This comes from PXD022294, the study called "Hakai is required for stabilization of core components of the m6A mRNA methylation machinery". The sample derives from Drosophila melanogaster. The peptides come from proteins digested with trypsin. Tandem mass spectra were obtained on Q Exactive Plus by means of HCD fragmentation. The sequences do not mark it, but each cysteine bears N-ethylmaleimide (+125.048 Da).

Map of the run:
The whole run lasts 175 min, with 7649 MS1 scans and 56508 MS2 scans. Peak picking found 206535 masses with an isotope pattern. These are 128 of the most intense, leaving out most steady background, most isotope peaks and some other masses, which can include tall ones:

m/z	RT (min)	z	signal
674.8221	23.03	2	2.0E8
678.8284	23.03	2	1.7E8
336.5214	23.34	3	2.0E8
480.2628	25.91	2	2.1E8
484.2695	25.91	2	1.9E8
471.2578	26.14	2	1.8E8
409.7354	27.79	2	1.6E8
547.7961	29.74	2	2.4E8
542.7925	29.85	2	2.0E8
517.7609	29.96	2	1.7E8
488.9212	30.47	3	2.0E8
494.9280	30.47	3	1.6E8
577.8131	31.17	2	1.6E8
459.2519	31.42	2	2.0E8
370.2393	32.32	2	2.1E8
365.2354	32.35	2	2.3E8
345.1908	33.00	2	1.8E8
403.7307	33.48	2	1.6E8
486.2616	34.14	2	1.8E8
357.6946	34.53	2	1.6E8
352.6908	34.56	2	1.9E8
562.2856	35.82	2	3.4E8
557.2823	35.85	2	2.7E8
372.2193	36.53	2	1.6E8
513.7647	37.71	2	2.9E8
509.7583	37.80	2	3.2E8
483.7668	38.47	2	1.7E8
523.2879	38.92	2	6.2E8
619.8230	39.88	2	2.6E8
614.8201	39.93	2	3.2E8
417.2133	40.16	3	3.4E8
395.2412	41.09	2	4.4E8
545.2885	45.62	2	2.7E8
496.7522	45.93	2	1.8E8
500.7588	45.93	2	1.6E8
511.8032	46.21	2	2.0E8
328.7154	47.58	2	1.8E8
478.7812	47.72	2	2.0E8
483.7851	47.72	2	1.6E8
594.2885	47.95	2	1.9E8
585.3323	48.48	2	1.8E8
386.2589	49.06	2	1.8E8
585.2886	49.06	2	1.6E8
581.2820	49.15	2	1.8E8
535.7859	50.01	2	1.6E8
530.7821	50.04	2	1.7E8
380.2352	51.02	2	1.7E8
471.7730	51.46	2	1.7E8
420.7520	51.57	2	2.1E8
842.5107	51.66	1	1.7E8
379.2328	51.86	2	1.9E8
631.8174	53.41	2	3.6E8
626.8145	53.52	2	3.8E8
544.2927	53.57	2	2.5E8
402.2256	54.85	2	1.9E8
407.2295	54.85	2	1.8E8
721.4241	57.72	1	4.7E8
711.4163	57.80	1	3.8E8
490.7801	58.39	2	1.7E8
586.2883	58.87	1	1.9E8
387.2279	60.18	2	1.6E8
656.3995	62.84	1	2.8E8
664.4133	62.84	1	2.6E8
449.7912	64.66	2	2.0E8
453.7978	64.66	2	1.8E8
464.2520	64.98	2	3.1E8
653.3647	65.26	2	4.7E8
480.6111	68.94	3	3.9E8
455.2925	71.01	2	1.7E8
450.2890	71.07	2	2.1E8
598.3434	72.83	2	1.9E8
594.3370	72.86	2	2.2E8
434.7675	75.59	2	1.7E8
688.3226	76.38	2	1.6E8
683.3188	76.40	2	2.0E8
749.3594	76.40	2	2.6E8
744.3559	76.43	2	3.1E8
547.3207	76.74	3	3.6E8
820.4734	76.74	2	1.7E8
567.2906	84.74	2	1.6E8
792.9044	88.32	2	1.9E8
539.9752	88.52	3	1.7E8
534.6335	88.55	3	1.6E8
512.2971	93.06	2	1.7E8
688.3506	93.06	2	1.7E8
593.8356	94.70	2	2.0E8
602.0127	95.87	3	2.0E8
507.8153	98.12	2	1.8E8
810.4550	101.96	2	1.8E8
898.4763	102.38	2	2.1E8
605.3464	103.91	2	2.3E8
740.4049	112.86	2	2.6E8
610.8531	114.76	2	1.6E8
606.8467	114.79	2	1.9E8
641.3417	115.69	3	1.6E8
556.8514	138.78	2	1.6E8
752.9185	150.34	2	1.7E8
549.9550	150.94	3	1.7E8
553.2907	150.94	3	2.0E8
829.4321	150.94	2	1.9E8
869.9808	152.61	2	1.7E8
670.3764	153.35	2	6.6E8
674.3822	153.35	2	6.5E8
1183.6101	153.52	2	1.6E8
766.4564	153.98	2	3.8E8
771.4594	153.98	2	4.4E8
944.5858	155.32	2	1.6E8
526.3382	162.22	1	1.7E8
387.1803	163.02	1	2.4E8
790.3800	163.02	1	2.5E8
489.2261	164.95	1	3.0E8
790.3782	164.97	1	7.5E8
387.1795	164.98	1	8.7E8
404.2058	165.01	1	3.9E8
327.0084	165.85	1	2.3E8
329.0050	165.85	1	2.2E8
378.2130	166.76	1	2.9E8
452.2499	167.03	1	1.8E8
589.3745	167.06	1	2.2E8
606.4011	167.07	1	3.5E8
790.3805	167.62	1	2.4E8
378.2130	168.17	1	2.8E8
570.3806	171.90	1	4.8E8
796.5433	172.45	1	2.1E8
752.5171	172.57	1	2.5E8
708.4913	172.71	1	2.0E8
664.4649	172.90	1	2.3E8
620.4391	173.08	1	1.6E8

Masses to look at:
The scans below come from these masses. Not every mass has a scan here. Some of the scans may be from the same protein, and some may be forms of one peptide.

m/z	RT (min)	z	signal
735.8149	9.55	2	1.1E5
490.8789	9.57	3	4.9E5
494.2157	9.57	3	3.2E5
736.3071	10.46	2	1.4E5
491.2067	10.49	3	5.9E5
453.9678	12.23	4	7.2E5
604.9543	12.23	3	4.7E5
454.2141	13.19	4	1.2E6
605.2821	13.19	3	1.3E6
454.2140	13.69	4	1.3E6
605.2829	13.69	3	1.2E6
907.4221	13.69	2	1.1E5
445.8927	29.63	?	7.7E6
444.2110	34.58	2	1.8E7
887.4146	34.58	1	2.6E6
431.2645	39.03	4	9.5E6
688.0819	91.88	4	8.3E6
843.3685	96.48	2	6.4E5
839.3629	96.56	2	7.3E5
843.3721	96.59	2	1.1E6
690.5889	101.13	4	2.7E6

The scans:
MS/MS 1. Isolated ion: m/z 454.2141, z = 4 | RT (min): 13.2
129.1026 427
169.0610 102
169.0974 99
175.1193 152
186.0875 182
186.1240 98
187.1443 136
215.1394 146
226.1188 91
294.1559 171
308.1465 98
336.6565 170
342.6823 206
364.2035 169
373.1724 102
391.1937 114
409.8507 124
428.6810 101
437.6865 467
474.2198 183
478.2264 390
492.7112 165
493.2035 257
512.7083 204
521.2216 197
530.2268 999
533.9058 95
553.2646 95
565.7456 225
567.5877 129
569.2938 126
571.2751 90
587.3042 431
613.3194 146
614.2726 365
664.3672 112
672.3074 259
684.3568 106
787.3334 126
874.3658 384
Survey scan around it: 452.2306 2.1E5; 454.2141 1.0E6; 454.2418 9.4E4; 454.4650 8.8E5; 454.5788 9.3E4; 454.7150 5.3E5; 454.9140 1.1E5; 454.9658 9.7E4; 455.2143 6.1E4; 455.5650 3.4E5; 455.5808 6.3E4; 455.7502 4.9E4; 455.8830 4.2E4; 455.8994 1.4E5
Assignments: y1 (175.1193), y3 (391.1937), y4 (478.2264), y5 2+ (308.1465), y6 (672.3074), y6 2+ (336.6565), y7 (787.3334), y8 (874.3658), y8 2+ (437.6865), y10 2+ (530.2268), y11 2+ (565.7456), y12 2+ (614.2726), y12 3+ (409.8507), y15 3+ (533.9058), y16 3+ (567.5877), b2 (215.1394), b5 (587.3042), b5 2+ (294.1559), b6 (684.3568), b6 2+ (342.6823), y8-H2O 2+ (428.6810), y9-H2O 2+ (492.7112), y9-NH3 2+ (493.2035), y10-H2O 2+ (521.2216), b5-H2O (569.2938), a2 (187.1443), int(PA) (169.0974), int(GQ) (186.0875), int(PAG) (226.1188), int(KED) (373.1724), int(TKED) (474.2198)
Peptide candidates:
* LTKEDPAGQSN(deam)GHSSER: 99%

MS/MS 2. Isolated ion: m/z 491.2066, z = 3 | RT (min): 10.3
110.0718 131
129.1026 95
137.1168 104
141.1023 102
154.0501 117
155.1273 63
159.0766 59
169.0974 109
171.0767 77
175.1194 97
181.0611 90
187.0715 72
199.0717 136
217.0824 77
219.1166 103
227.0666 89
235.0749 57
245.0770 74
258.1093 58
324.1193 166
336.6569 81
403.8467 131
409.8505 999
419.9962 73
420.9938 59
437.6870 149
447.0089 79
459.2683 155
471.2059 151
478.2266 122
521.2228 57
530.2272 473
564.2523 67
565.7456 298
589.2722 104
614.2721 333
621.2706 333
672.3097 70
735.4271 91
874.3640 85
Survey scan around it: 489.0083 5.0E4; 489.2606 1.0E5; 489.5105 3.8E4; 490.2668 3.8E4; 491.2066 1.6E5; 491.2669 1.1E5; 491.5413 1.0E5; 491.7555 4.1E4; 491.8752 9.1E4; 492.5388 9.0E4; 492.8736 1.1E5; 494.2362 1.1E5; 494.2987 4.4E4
Compared with scan 1, the neutral mass is about 342.23 Da lighter. The peaks in common include scan 1's y6, y6 2+, y8, y8 2+, y10 2+, y11 2+, y12 2+ and y12 3+. Moved by the same mass: that scan's b5 to 245.0770 (b2 here).
Assignments: y1 (175.1194), y4 (478.2266), y6 (672.3097), y6 2+ (336.6569), y8 (874.3640), y8 2+ (437.6870), y10 2+ (530.2272), y11 2+ (565.7456), y12 2+ (614.2721), y12 3+ (409.8505), b2 (245.0770), y10-H2O 2+ (521.2228), b2-H2O (227.0666), b3-H2O (324.1193), a2 (217.0824), imm(H) (110.0718)
Peptide candidates:
* EDPAGQSN(deam)GHSSER: 98%

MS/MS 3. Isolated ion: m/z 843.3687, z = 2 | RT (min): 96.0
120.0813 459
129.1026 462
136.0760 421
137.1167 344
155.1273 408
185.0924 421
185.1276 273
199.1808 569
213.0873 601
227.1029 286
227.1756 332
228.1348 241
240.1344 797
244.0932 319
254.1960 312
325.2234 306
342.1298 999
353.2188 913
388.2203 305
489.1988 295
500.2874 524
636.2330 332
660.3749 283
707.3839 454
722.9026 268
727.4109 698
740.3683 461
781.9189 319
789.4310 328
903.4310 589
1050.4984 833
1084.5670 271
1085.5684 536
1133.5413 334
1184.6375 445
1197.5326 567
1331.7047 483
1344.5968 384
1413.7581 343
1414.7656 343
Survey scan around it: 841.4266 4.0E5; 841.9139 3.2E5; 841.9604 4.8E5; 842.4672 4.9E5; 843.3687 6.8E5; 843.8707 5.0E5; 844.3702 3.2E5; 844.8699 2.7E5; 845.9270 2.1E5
Assignments: y1 (155.1273), y2 (254.1960), y6 (740.3683), y7 (903.4310), y8 (1050.4984), y9 (1197.5326), y10 (1344.5968), b2 (213.0873), b3 (342.1298), b4 (489.1988), b5 (636.2330), y1-H2O (137.1167), y9-CH4SO (1133.5413), a2 (185.0924), imm(F) (120.0813), imm(Y) (136.0760)
Peptide candidates:
* DPEFM(ox)FYNENEVK(+8): 99%

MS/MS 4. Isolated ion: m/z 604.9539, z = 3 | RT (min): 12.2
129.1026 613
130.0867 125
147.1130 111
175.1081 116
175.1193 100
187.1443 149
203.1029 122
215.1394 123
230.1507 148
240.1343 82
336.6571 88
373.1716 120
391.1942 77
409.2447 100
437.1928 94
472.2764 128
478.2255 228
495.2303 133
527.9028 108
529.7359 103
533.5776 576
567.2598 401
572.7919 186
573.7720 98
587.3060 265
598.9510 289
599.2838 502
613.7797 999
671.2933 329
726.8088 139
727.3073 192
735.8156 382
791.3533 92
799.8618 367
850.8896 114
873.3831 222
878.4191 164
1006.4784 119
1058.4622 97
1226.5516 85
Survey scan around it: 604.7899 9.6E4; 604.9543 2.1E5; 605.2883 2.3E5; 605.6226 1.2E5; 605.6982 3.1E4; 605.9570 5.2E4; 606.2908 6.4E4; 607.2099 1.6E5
Against scan 1, this peptide measures about 0.99 Da lighter. The peaks in common include scan 1's b2, b5, y1, y3, y4 and y6 2+. Shifted by that mass, divided by the ion's charge: that scan's y8 to 873.3831, y8 2+ to 437.1928, y10 2+ to 529.7359, y12 2+ to 613.7797, y15 3+ to 533.5776.
Assignments: y1 (175.1193), y3 (391.1942), y4 (478.2255), y6 2+ (336.6571), y8 (873.3831), y8 2+ (437.1928), y10 (1058.4622), y10 2+ (529.7359), y12 (1226.5516), y12 2+ (613.7797), y13 2+ (671.2933), y14 2+ (735.8156), y15 2+ (799.8618), y15 3+ (533.5776), y16 3+ (567.2598), b2 (215.1394), b4 (472.2764), b5 (587.3060), y14-H2O 2+ (726.8088), y14-NH3 2+ (727.3073), y15-NH3 2+ (791.3533), a2 (187.1443), parent-H2O 3+ (598.9510), parent-NH3 3+ (599.2838), int(TK) (230.1507), int(KED) (373.1716)
Peptide candidates:
* LTKEDPAGQSNGHSSER: 99%

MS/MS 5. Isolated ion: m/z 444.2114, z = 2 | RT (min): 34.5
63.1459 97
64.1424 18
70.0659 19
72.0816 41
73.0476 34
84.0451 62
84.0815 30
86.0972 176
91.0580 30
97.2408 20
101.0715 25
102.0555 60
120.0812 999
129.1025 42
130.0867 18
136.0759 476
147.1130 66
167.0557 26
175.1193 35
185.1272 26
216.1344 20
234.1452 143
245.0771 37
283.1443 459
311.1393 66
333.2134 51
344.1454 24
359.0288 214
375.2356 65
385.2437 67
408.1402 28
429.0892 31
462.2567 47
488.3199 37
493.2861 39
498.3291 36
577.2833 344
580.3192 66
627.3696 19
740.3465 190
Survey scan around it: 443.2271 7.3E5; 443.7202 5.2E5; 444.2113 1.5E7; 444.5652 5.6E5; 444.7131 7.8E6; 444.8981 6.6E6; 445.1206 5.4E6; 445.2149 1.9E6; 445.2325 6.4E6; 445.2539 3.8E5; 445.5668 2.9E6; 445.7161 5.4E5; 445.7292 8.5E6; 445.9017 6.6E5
Assignments: y1 (147.1130), y2 (234.1452), y3 (333.2134), y4 (462.2567), y5 (577.2833), y6 (740.3465), b2 (311.1393), y1-H2O (129.1025), y1-NH3 (130.0867), y2-H2O (216.1344), a2 (283.1443), int(DE) (245.0771), int(DEV) (344.1454), int(YDE) (408.1402), imm(V) (72.0816), imm(E-H2O) (84.0451), imm(K-NH3) (84.0815), imm(E) (102.0555), imm(F) (120.0812), imm(Y) (136.0759)
Peptide candidates:
* FYDEVSK: 99%

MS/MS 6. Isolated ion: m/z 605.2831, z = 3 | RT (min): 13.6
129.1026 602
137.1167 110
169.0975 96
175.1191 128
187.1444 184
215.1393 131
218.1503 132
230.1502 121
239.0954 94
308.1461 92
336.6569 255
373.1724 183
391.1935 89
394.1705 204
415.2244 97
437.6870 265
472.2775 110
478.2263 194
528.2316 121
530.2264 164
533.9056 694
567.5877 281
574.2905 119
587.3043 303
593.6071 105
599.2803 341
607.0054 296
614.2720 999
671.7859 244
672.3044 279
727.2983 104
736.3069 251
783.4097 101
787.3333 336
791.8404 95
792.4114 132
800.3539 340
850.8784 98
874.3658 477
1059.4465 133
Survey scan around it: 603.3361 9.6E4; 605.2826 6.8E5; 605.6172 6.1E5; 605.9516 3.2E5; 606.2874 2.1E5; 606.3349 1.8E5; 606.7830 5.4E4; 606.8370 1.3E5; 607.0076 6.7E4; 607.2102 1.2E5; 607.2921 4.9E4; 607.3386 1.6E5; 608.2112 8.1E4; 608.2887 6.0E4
Same neutral mass as scan 1, at another charge and at about the same time. The peaks in common include scan 1's y6 2+, y7, y8, y8 2+, y10 2+, y12 2+, y15 3+ and y16 3+.
Assignments: y1 (175.1191), y3 (391.1935), y4 (478.2263), y5 2+ (308.1461), y6 (672.3044), y6 2+ (336.6569), y7 (787.3333), y7 2+ (394.1705), y8 (874.3658), y8 2+ (437.6870), y10 (1059.4465), y10 2+ (530.2264), y12 2+ (614.2720), y13 2+ (671.7859), y14 2+ (736.3069), y15 2+ (800.3539), y15 3+ (533.9056), y16 2+ (850.8784), y16 3+ (567.5877), b2 (215.1393), b4 (472.2775), b5 (587.3043), y14-H2O 2+ (727.2983), y15-NH3 2+ (791.8404), a2 (187.1444), parent-H2O 3+ (599.2803), int(PA) (169.0975), int(TK) (230.1502), int(KED) (373.1724)
Peptide candidates:
* LTKEDPAGQSN(deam)GHSSER: 99%

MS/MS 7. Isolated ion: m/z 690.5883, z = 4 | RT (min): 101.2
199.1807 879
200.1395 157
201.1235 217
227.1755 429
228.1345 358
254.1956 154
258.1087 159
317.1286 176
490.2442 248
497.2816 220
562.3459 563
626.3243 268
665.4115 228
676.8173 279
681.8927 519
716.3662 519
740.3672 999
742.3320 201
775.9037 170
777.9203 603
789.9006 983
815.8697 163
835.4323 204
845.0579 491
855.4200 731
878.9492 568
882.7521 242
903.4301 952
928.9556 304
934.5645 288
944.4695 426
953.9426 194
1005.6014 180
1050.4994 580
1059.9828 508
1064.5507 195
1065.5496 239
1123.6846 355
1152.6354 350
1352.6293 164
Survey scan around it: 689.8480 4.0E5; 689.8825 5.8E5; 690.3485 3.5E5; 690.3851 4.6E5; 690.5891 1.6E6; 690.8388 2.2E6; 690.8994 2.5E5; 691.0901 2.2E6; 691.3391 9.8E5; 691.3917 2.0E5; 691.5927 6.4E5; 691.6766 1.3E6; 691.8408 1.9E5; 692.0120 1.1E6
Against scan 3, this peptide measures about 1073.60 Da heavier. Recurring here: scan 3's y2, y6, y7 and y8.
Assignments: y2 (254.1956), y4 (497.2816), y5 (626.3243), y6 (740.3672), y7 (903.4301), y8 (1050.4994), y15 2+ (953.9426), y17 2+ (1059.9828), y20 3+ (845.0579), y21 3+ (882.7521), b2 (227.1755), b12 2+ (716.3662), b13 2+ (789.9006), b14 2+ (855.4200), b15 2+ (928.9556), a2 (199.1807)
Peptide candidates:
* IIYDK(+8)PDAR(+10)DPEFMFYNENEVK(+8): 99%

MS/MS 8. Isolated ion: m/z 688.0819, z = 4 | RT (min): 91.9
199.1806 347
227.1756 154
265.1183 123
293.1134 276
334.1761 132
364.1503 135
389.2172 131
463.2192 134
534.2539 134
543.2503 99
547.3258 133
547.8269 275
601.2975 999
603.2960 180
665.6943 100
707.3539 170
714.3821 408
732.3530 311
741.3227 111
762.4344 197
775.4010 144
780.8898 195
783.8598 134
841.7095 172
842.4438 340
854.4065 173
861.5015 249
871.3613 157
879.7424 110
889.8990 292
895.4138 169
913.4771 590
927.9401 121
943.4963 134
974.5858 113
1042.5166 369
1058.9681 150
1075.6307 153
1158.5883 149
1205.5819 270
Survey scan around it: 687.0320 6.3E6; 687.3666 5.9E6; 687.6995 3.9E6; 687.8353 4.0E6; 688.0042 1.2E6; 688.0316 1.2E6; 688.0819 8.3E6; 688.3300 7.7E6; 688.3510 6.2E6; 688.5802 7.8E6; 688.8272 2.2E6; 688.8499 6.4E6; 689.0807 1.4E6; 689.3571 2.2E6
Assignments: y6 (732.3530), y7 (895.4138), y17 2+ (1058.9681), y20 3+ (841.7095), b2 (227.1756), b12 2+ (707.3539), b13 2+ (780.8898), b14 2+ (854.4065), b15 2+ (927.9401), a2 (199.1806)
Peptide candidates:
* IIYDKPDARDPEFM(ox)FYNENEVK: 90%

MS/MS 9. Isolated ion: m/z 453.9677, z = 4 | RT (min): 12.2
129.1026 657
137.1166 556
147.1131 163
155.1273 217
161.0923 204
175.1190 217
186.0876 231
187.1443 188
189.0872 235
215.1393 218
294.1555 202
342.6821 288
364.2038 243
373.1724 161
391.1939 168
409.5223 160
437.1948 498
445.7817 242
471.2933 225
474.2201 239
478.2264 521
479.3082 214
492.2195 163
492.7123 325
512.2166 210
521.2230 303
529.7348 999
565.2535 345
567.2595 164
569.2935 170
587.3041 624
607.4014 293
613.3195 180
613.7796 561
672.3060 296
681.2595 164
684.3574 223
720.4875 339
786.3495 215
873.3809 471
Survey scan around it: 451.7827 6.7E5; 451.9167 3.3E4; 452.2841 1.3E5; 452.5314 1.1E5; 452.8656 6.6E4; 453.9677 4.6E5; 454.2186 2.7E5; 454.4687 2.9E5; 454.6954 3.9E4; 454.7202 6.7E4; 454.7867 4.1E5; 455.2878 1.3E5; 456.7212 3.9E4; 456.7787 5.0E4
The same neutral mass as scan 4, in a different charge state and at about the same time. The peaks in common include that scan's y1, y3, y4, y8, y8 2+, y10 2+, y12 2+ and y16 3+.
Assignments: y1 (175.1190), y3 (391.1939), y4 (478.2264), y6 (672.3060), y7 (786.3495), y8 (873.3809), y8 2+ (437.1948), y10 2+ (529.7348), y11 2+ (565.2535), y12 2+ (613.7796), y12 3+ (409.5223), y16 3+ (567.2595), b2 (215.1393), b5 (587.3041), b5 2+ (294.1555), b6 (684.3574), b6 2+ (342.6821), y9-H2O 2+ (492.2195), y9-NH3 2+ (492.7123), y10-NH3 2+ (521.2230), b5-H2O (569.2935), a2 (187.1443), int(GQ) (186.0876), int(KED) (373.1724), int(TKED) (474.2201)
Peptide candidates:
* LTKEDPAGQSNGHSSER: 99%

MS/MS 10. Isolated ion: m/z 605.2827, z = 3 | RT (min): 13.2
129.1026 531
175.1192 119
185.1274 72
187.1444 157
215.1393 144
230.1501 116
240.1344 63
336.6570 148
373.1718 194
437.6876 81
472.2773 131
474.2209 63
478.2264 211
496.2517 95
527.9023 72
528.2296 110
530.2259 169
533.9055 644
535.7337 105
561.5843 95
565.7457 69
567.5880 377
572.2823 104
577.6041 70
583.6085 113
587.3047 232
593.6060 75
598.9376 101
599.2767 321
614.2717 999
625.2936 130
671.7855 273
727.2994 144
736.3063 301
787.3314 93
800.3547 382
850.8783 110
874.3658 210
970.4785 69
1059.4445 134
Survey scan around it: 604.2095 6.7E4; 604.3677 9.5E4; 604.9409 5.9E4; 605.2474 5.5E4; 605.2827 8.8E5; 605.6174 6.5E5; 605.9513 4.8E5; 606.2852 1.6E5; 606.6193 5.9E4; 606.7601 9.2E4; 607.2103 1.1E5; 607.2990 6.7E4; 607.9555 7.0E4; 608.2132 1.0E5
Same neutral mass as scan 1, in a different charge state and at about the same time. Recurring here: scan 1's y7, y8, y8 2+, y10 2+, y11 2+, y12 2+, y15 3+ and y16 3+.
Assignments: y1 (175.1192), y4 (478.2264), y6 2+ (336.6570), y7 (787.3314), y8 (874.3658), y8 2+ (437.6876), y10 (1059.4445), y10 2+ (530.2259), y11 2+ (565.7457), y12 2+ (614.2717), y13 2+ (671.7855), y14 2+ (736.3063), y15 2+ (800.3547), y15 3+ (533.9055), y16 2+ (850.8783), y16 3+ (567.5880), b2 (215.1393), b4 (472.2773), b5 (587.3047), y14-H2O 2+ (727.2994), a2 (187.1444), parent-H2O 3+ (599.2767), int(TK) (230.1501), int(KED) (373.1718), int(TKED) (474.2209)
Peptide candidates:
* LTKEDPAGQSN(deam)GHSSER: 98%

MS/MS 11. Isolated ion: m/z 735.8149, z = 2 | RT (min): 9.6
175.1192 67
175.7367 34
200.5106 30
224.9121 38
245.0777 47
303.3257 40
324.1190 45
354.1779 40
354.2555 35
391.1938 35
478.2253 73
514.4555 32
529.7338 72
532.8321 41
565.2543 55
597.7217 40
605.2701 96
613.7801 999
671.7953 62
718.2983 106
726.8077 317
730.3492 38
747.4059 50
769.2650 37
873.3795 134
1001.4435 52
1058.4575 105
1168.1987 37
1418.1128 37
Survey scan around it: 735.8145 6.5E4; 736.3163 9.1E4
Relative to scan 2, this peptide measures about 0.98 Da lighter. Shared peaks include that scan's b2, y1 and y4. Shifted by that mass, divided by the ion's charge: scan 2's y8 to 873.3795, y10 2+ to 529.7338, y11 2+ to 565.2543, y12 2+ to 613.7801.
Assignments: y1 (175.1192), y3 (391.1938), y4 (478.2253), y8 (873.3795), y9 (1001.4435), y10 (1058.4575), y10 2+ (529.7338), y11 2+ (565.2543), y12 2+ (613.7801), b2 (245.0777), y12-NH3 2+ (605.2701), b3-H2O (324.1190), parent-H2O 2+ (726.8077), int(PAGQ) (354.1779)
Peptide candidates:
* EDPAGQSNGHSSER: 99%

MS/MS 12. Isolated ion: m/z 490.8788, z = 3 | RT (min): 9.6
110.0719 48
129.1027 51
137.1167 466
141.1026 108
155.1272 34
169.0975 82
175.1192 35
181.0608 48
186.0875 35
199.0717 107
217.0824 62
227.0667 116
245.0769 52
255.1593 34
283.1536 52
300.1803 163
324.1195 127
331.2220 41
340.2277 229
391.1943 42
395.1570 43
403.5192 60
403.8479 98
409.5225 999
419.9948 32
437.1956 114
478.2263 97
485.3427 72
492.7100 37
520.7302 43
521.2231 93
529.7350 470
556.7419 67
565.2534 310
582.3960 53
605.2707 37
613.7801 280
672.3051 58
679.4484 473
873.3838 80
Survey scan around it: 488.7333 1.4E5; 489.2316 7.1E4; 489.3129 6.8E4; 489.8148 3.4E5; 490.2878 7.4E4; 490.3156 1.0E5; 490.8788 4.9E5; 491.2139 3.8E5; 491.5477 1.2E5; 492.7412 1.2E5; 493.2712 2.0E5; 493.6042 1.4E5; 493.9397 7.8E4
The same neutral mass as scan 11, at another charge and at about the same time. The peaks in common include scan 11's b2, y1, y3, y4, y8, y10 2+, y11 2+ and y12 2+.
Assignments: y1 (175.1192), y3 (391.1943), y4 (478.2263), y6 (672.3051), y8 (873.3838), y8 2+ (437.1956), y10 2+ (529.7350), y11 2+ (565.2534), y12 2+ (613.7801), y12 3+ (409.5225), b2 (245.0769), y9-NH3 2+ (492.7100), y10-H2O 2+ (520.7302), y10-NH3 2+ (521.2231), y11-NH3 2+ (556.7419), y12-NH3 2+ (605.2707), b2-H2O (227.0667), b3-H2O (324.1195), b4-H2O (395.1570), a2 (217.0824), int(PA-CO) (141.1026), int(PA) (169.0975), int(GQ) (186.0875), imm(H) (110.0719)
Peptide candidates:
* EDPAGQSNGHSSER: 99%

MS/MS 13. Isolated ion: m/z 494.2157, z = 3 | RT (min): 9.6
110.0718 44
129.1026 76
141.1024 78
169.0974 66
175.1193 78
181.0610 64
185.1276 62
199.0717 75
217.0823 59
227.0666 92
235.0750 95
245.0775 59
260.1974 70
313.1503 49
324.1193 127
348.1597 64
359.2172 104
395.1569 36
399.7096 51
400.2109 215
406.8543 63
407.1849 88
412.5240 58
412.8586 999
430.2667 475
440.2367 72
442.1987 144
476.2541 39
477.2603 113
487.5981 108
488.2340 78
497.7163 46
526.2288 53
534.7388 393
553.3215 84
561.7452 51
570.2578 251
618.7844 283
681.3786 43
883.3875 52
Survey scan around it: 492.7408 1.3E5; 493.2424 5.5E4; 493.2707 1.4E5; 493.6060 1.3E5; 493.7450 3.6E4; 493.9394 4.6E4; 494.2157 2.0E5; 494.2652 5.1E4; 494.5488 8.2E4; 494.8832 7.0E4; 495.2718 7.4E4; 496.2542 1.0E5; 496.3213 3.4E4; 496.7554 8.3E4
Compared with scan 11, the neutral mass is about 10.01 Da heavier. Shared peaks include that scan's b2. Shifted by that mass, divided by the ion's charge: that scan's y1 to 185.1276, y4 to 488.2340, y8 to 883.3875, y10 2+ to 534.7388, y11 2+ to 570.2578.
Assignments: y1 (185.1276), y4 (488.2340), y5 2+ (313.1503), y8 (883.3875), y8 2+ (442.1987), y10 2+ (534.7388), y11 2+ (570.2578), y12 2+ (618.7844), y12 3+ (412.8586), b2 (245.0775), y9-NH3 2+ (497.7163), y10-NH3 2+ (526.2288), y11-NH3 2+ (561.7452), b2-H2O (227.0666), b3-H2O (324.1193), b4-H2O (395.1569), a2 (217.0823), imm(H) (110.0718)
Peptide candidates:
* EDPAGQSNGHSSER(+10): 99%

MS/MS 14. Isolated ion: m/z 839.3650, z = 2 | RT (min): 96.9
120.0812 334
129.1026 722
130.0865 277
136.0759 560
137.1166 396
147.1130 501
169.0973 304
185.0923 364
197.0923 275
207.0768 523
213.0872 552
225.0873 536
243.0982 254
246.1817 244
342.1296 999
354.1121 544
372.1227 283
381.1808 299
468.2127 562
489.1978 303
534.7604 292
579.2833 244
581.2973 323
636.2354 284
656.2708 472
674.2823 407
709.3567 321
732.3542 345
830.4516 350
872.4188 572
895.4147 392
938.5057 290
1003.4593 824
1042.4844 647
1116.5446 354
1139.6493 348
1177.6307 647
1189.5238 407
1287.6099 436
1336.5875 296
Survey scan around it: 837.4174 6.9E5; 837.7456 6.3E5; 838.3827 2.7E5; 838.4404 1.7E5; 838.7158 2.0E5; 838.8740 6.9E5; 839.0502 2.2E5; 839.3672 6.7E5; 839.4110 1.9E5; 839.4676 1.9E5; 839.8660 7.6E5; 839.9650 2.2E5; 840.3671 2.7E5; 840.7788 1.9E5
Against scan 3, this peptide measures about 8.01 Da lighter. The peaks in common include that scan's b2, b3, b4 and b5. Shifted by that mass: scan 3's y2 to 246.1817, y6 to 732.3542, y7 to 895.4147, y8 to 1042.4844, y9 to 1189.5238.
Assignments: y1 (147.1130), y2 (246.1817), y6 (732.3542), y7 (895.4147), y8 (1042.4844), y9 (1189.5238), y10 (1336.5875), b2 (213.0872), b3 (342.1296), b4 (489.1978), b5 (636.2354), y1-H2O (129.1026), y1-NH3 (130.0865), a2 (185.0923), imm(F) (120.0812), imm(Y) (136.0759)
Peptide candidates:
* DPEFM(ox)FYNENEVK: 99%

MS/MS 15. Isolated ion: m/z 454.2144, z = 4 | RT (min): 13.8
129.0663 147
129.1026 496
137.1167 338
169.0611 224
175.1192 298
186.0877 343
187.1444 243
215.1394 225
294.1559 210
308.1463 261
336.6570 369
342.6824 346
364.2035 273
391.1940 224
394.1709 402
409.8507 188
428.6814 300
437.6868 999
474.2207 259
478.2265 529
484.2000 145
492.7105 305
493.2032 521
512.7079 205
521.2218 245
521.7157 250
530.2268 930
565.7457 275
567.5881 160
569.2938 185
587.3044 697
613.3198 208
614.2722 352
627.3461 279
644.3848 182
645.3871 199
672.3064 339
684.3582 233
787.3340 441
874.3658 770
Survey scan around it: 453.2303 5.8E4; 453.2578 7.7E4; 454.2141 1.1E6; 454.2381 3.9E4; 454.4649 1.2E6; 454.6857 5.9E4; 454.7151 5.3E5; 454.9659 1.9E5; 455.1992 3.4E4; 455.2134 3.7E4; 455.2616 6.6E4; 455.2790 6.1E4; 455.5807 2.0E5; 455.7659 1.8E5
The same neutral mass as scan 6, in a different charge state and at about the same time. Shared peaks include scan 6's y6 2+, y7, y7 2+, y8, y8 2+, y10 2+, y12 2+ and y16 3+.
Assignments: y1 (175.1192), y3 (391.1940), y4 (478.2265), y5 2+ (308.1463), y6 (672.3064), y6 2+ (336.6570), y7 (787.3340), y7 2+ (394.1709), y8 (874.3658), y8 2+ (437.6868), y10 2+ (530.2268), y11 2+ (565.7457), y12 2+ (614.2722), y12 3+ (409.8507), y16 3+ (567.5881), b2 (215.1394), b5 (587.3044), b5 2+ (294.1559), b6 (684.3582), b6 2+ (342.6824), y8-H2O 2+ (428.6814), y9-H2O 2+ (492.7105), y9-NH3 2+ (493.2032), y10-H2O 2+ (521.2218), y10-NH3 2+ (521.7157), b5-H2O (569.2938), a2 (187.1444), int(AG) (129.0663), int(GQ) (186.0877), int(TKED) (474.2207)
Peptide candidates:
* LTKEDPAGQSN(deam)GHSSER: 99%

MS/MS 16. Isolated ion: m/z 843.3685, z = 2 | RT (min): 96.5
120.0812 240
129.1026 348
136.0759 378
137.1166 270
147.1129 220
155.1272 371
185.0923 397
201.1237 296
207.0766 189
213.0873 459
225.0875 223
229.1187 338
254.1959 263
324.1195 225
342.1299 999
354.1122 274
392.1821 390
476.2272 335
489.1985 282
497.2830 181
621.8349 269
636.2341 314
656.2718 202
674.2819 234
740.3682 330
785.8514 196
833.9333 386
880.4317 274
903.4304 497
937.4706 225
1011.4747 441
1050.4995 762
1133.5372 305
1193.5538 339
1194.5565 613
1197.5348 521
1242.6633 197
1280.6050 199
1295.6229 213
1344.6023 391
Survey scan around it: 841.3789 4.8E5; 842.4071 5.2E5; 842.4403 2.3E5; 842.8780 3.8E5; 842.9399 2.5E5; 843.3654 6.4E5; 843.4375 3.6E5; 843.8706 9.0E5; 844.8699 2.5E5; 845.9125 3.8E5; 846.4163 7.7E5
Same precursor as scan 3 and at about the same time. The peaks in common include scan 3's b5, y1, y2, y6, y7, y8, y9 and y10.
Assignments: y1 (155.1272), y2 (254.1959), y4 (497.2830), y6 (740.3682), y7 (903.4304), y8 (1050.4995), y9 (1197.5348), y10 (1344.6023), y12 2+ (785.8514), b2 (213.0873), b3 (342.1299), b4 (489.1985), b5 (636.2341), y1-H2O (137.1166), y9-CH4SO (1133.5372), y10-CH4SO (1280.6050), b3-H2O (324.1195), a2 (185.0923), int(EV-CO) (201.1237), int(EV) (229.1187), imm(F) (120.0812), imm(Y) (136.0759)
Peptide candidates:
* DPEFM(ox)FYNENEVK(+8): 99%

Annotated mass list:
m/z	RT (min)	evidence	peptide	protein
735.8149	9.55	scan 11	EDPAGQSNGHSSER	Nicalin (Q9VKZ7)
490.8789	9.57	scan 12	EDPAGQSNGHSSER	Nicalin (Q9VKZ7)
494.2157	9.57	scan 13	EDPAGQSNGHSSER(+10)	Nicalin (Q9VKZ7)
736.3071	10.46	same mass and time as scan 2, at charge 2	EDPAGQSN(deam)GHSSER	Nicalin (Q9VKZ7)
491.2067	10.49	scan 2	EDPAGQSN(deam)GHSSER	Nicalin (Q9VKZ7)
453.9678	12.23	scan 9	LTKEDPAGQSNGHSSER	Nicalin (Q9VKZ7)
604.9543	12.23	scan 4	LTKEDPAGQSNGHSSER	Nicalin (Q9VKZ7)
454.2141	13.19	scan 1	LTKEDPAGQSN(deam)GHSSER	Nicalin (Q9VKZ7)
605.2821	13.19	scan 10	LTKEDPAGQSN(deam)GHSSER	Nicalin (Q9VKZ7)
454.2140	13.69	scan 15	LTKEDPAGQSN(deam)GHSSER	Nicalin (Q9VKZ7)
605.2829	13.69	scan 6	LTKEDPAGQSN(deam)GHSSER	Nicalin (Q9VKZ7)
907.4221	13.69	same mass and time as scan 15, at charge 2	LTKEDPAGQSN(deam)GHSSER	Nicalin (Q9VKZ7)
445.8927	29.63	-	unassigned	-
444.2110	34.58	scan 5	FYDEVSK	Nicalin (Q9VKZ7)
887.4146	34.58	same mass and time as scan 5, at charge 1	FYDEVSK	Nicalin (Q9VKZ7)
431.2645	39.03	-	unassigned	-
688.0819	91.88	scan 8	IIYDKPDARDPEFM(ox)FYNENEVK	Nicalin (Q9VKZ7)
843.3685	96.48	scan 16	DPEFM(ox)FYNENEVK(+8)	Nicalin (Q9VKZ7)
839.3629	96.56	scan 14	DPEFM(ox)FYNENEVK	Nicalin (Q9VKZ7)
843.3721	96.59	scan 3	DPEFM(ox)FYNENEVK(+8)	Nicalin (Q9VKZ7)
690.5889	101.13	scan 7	IIYDK(+8)PDAR(+10)DPEFMFYNENEVK(+8)	Nicalin (Q9VKZ7)

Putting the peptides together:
- Scans 1, 2, 3, 4, 5, 6, 7, 8, 9, 10, 11, 12, 13, 14, 15 and 16: 5 peptides of Nicalin (Q9VKZ7_DROME, Q9VKZ7). These scans cover residues 475-496 and 532-555 of its 561 residues.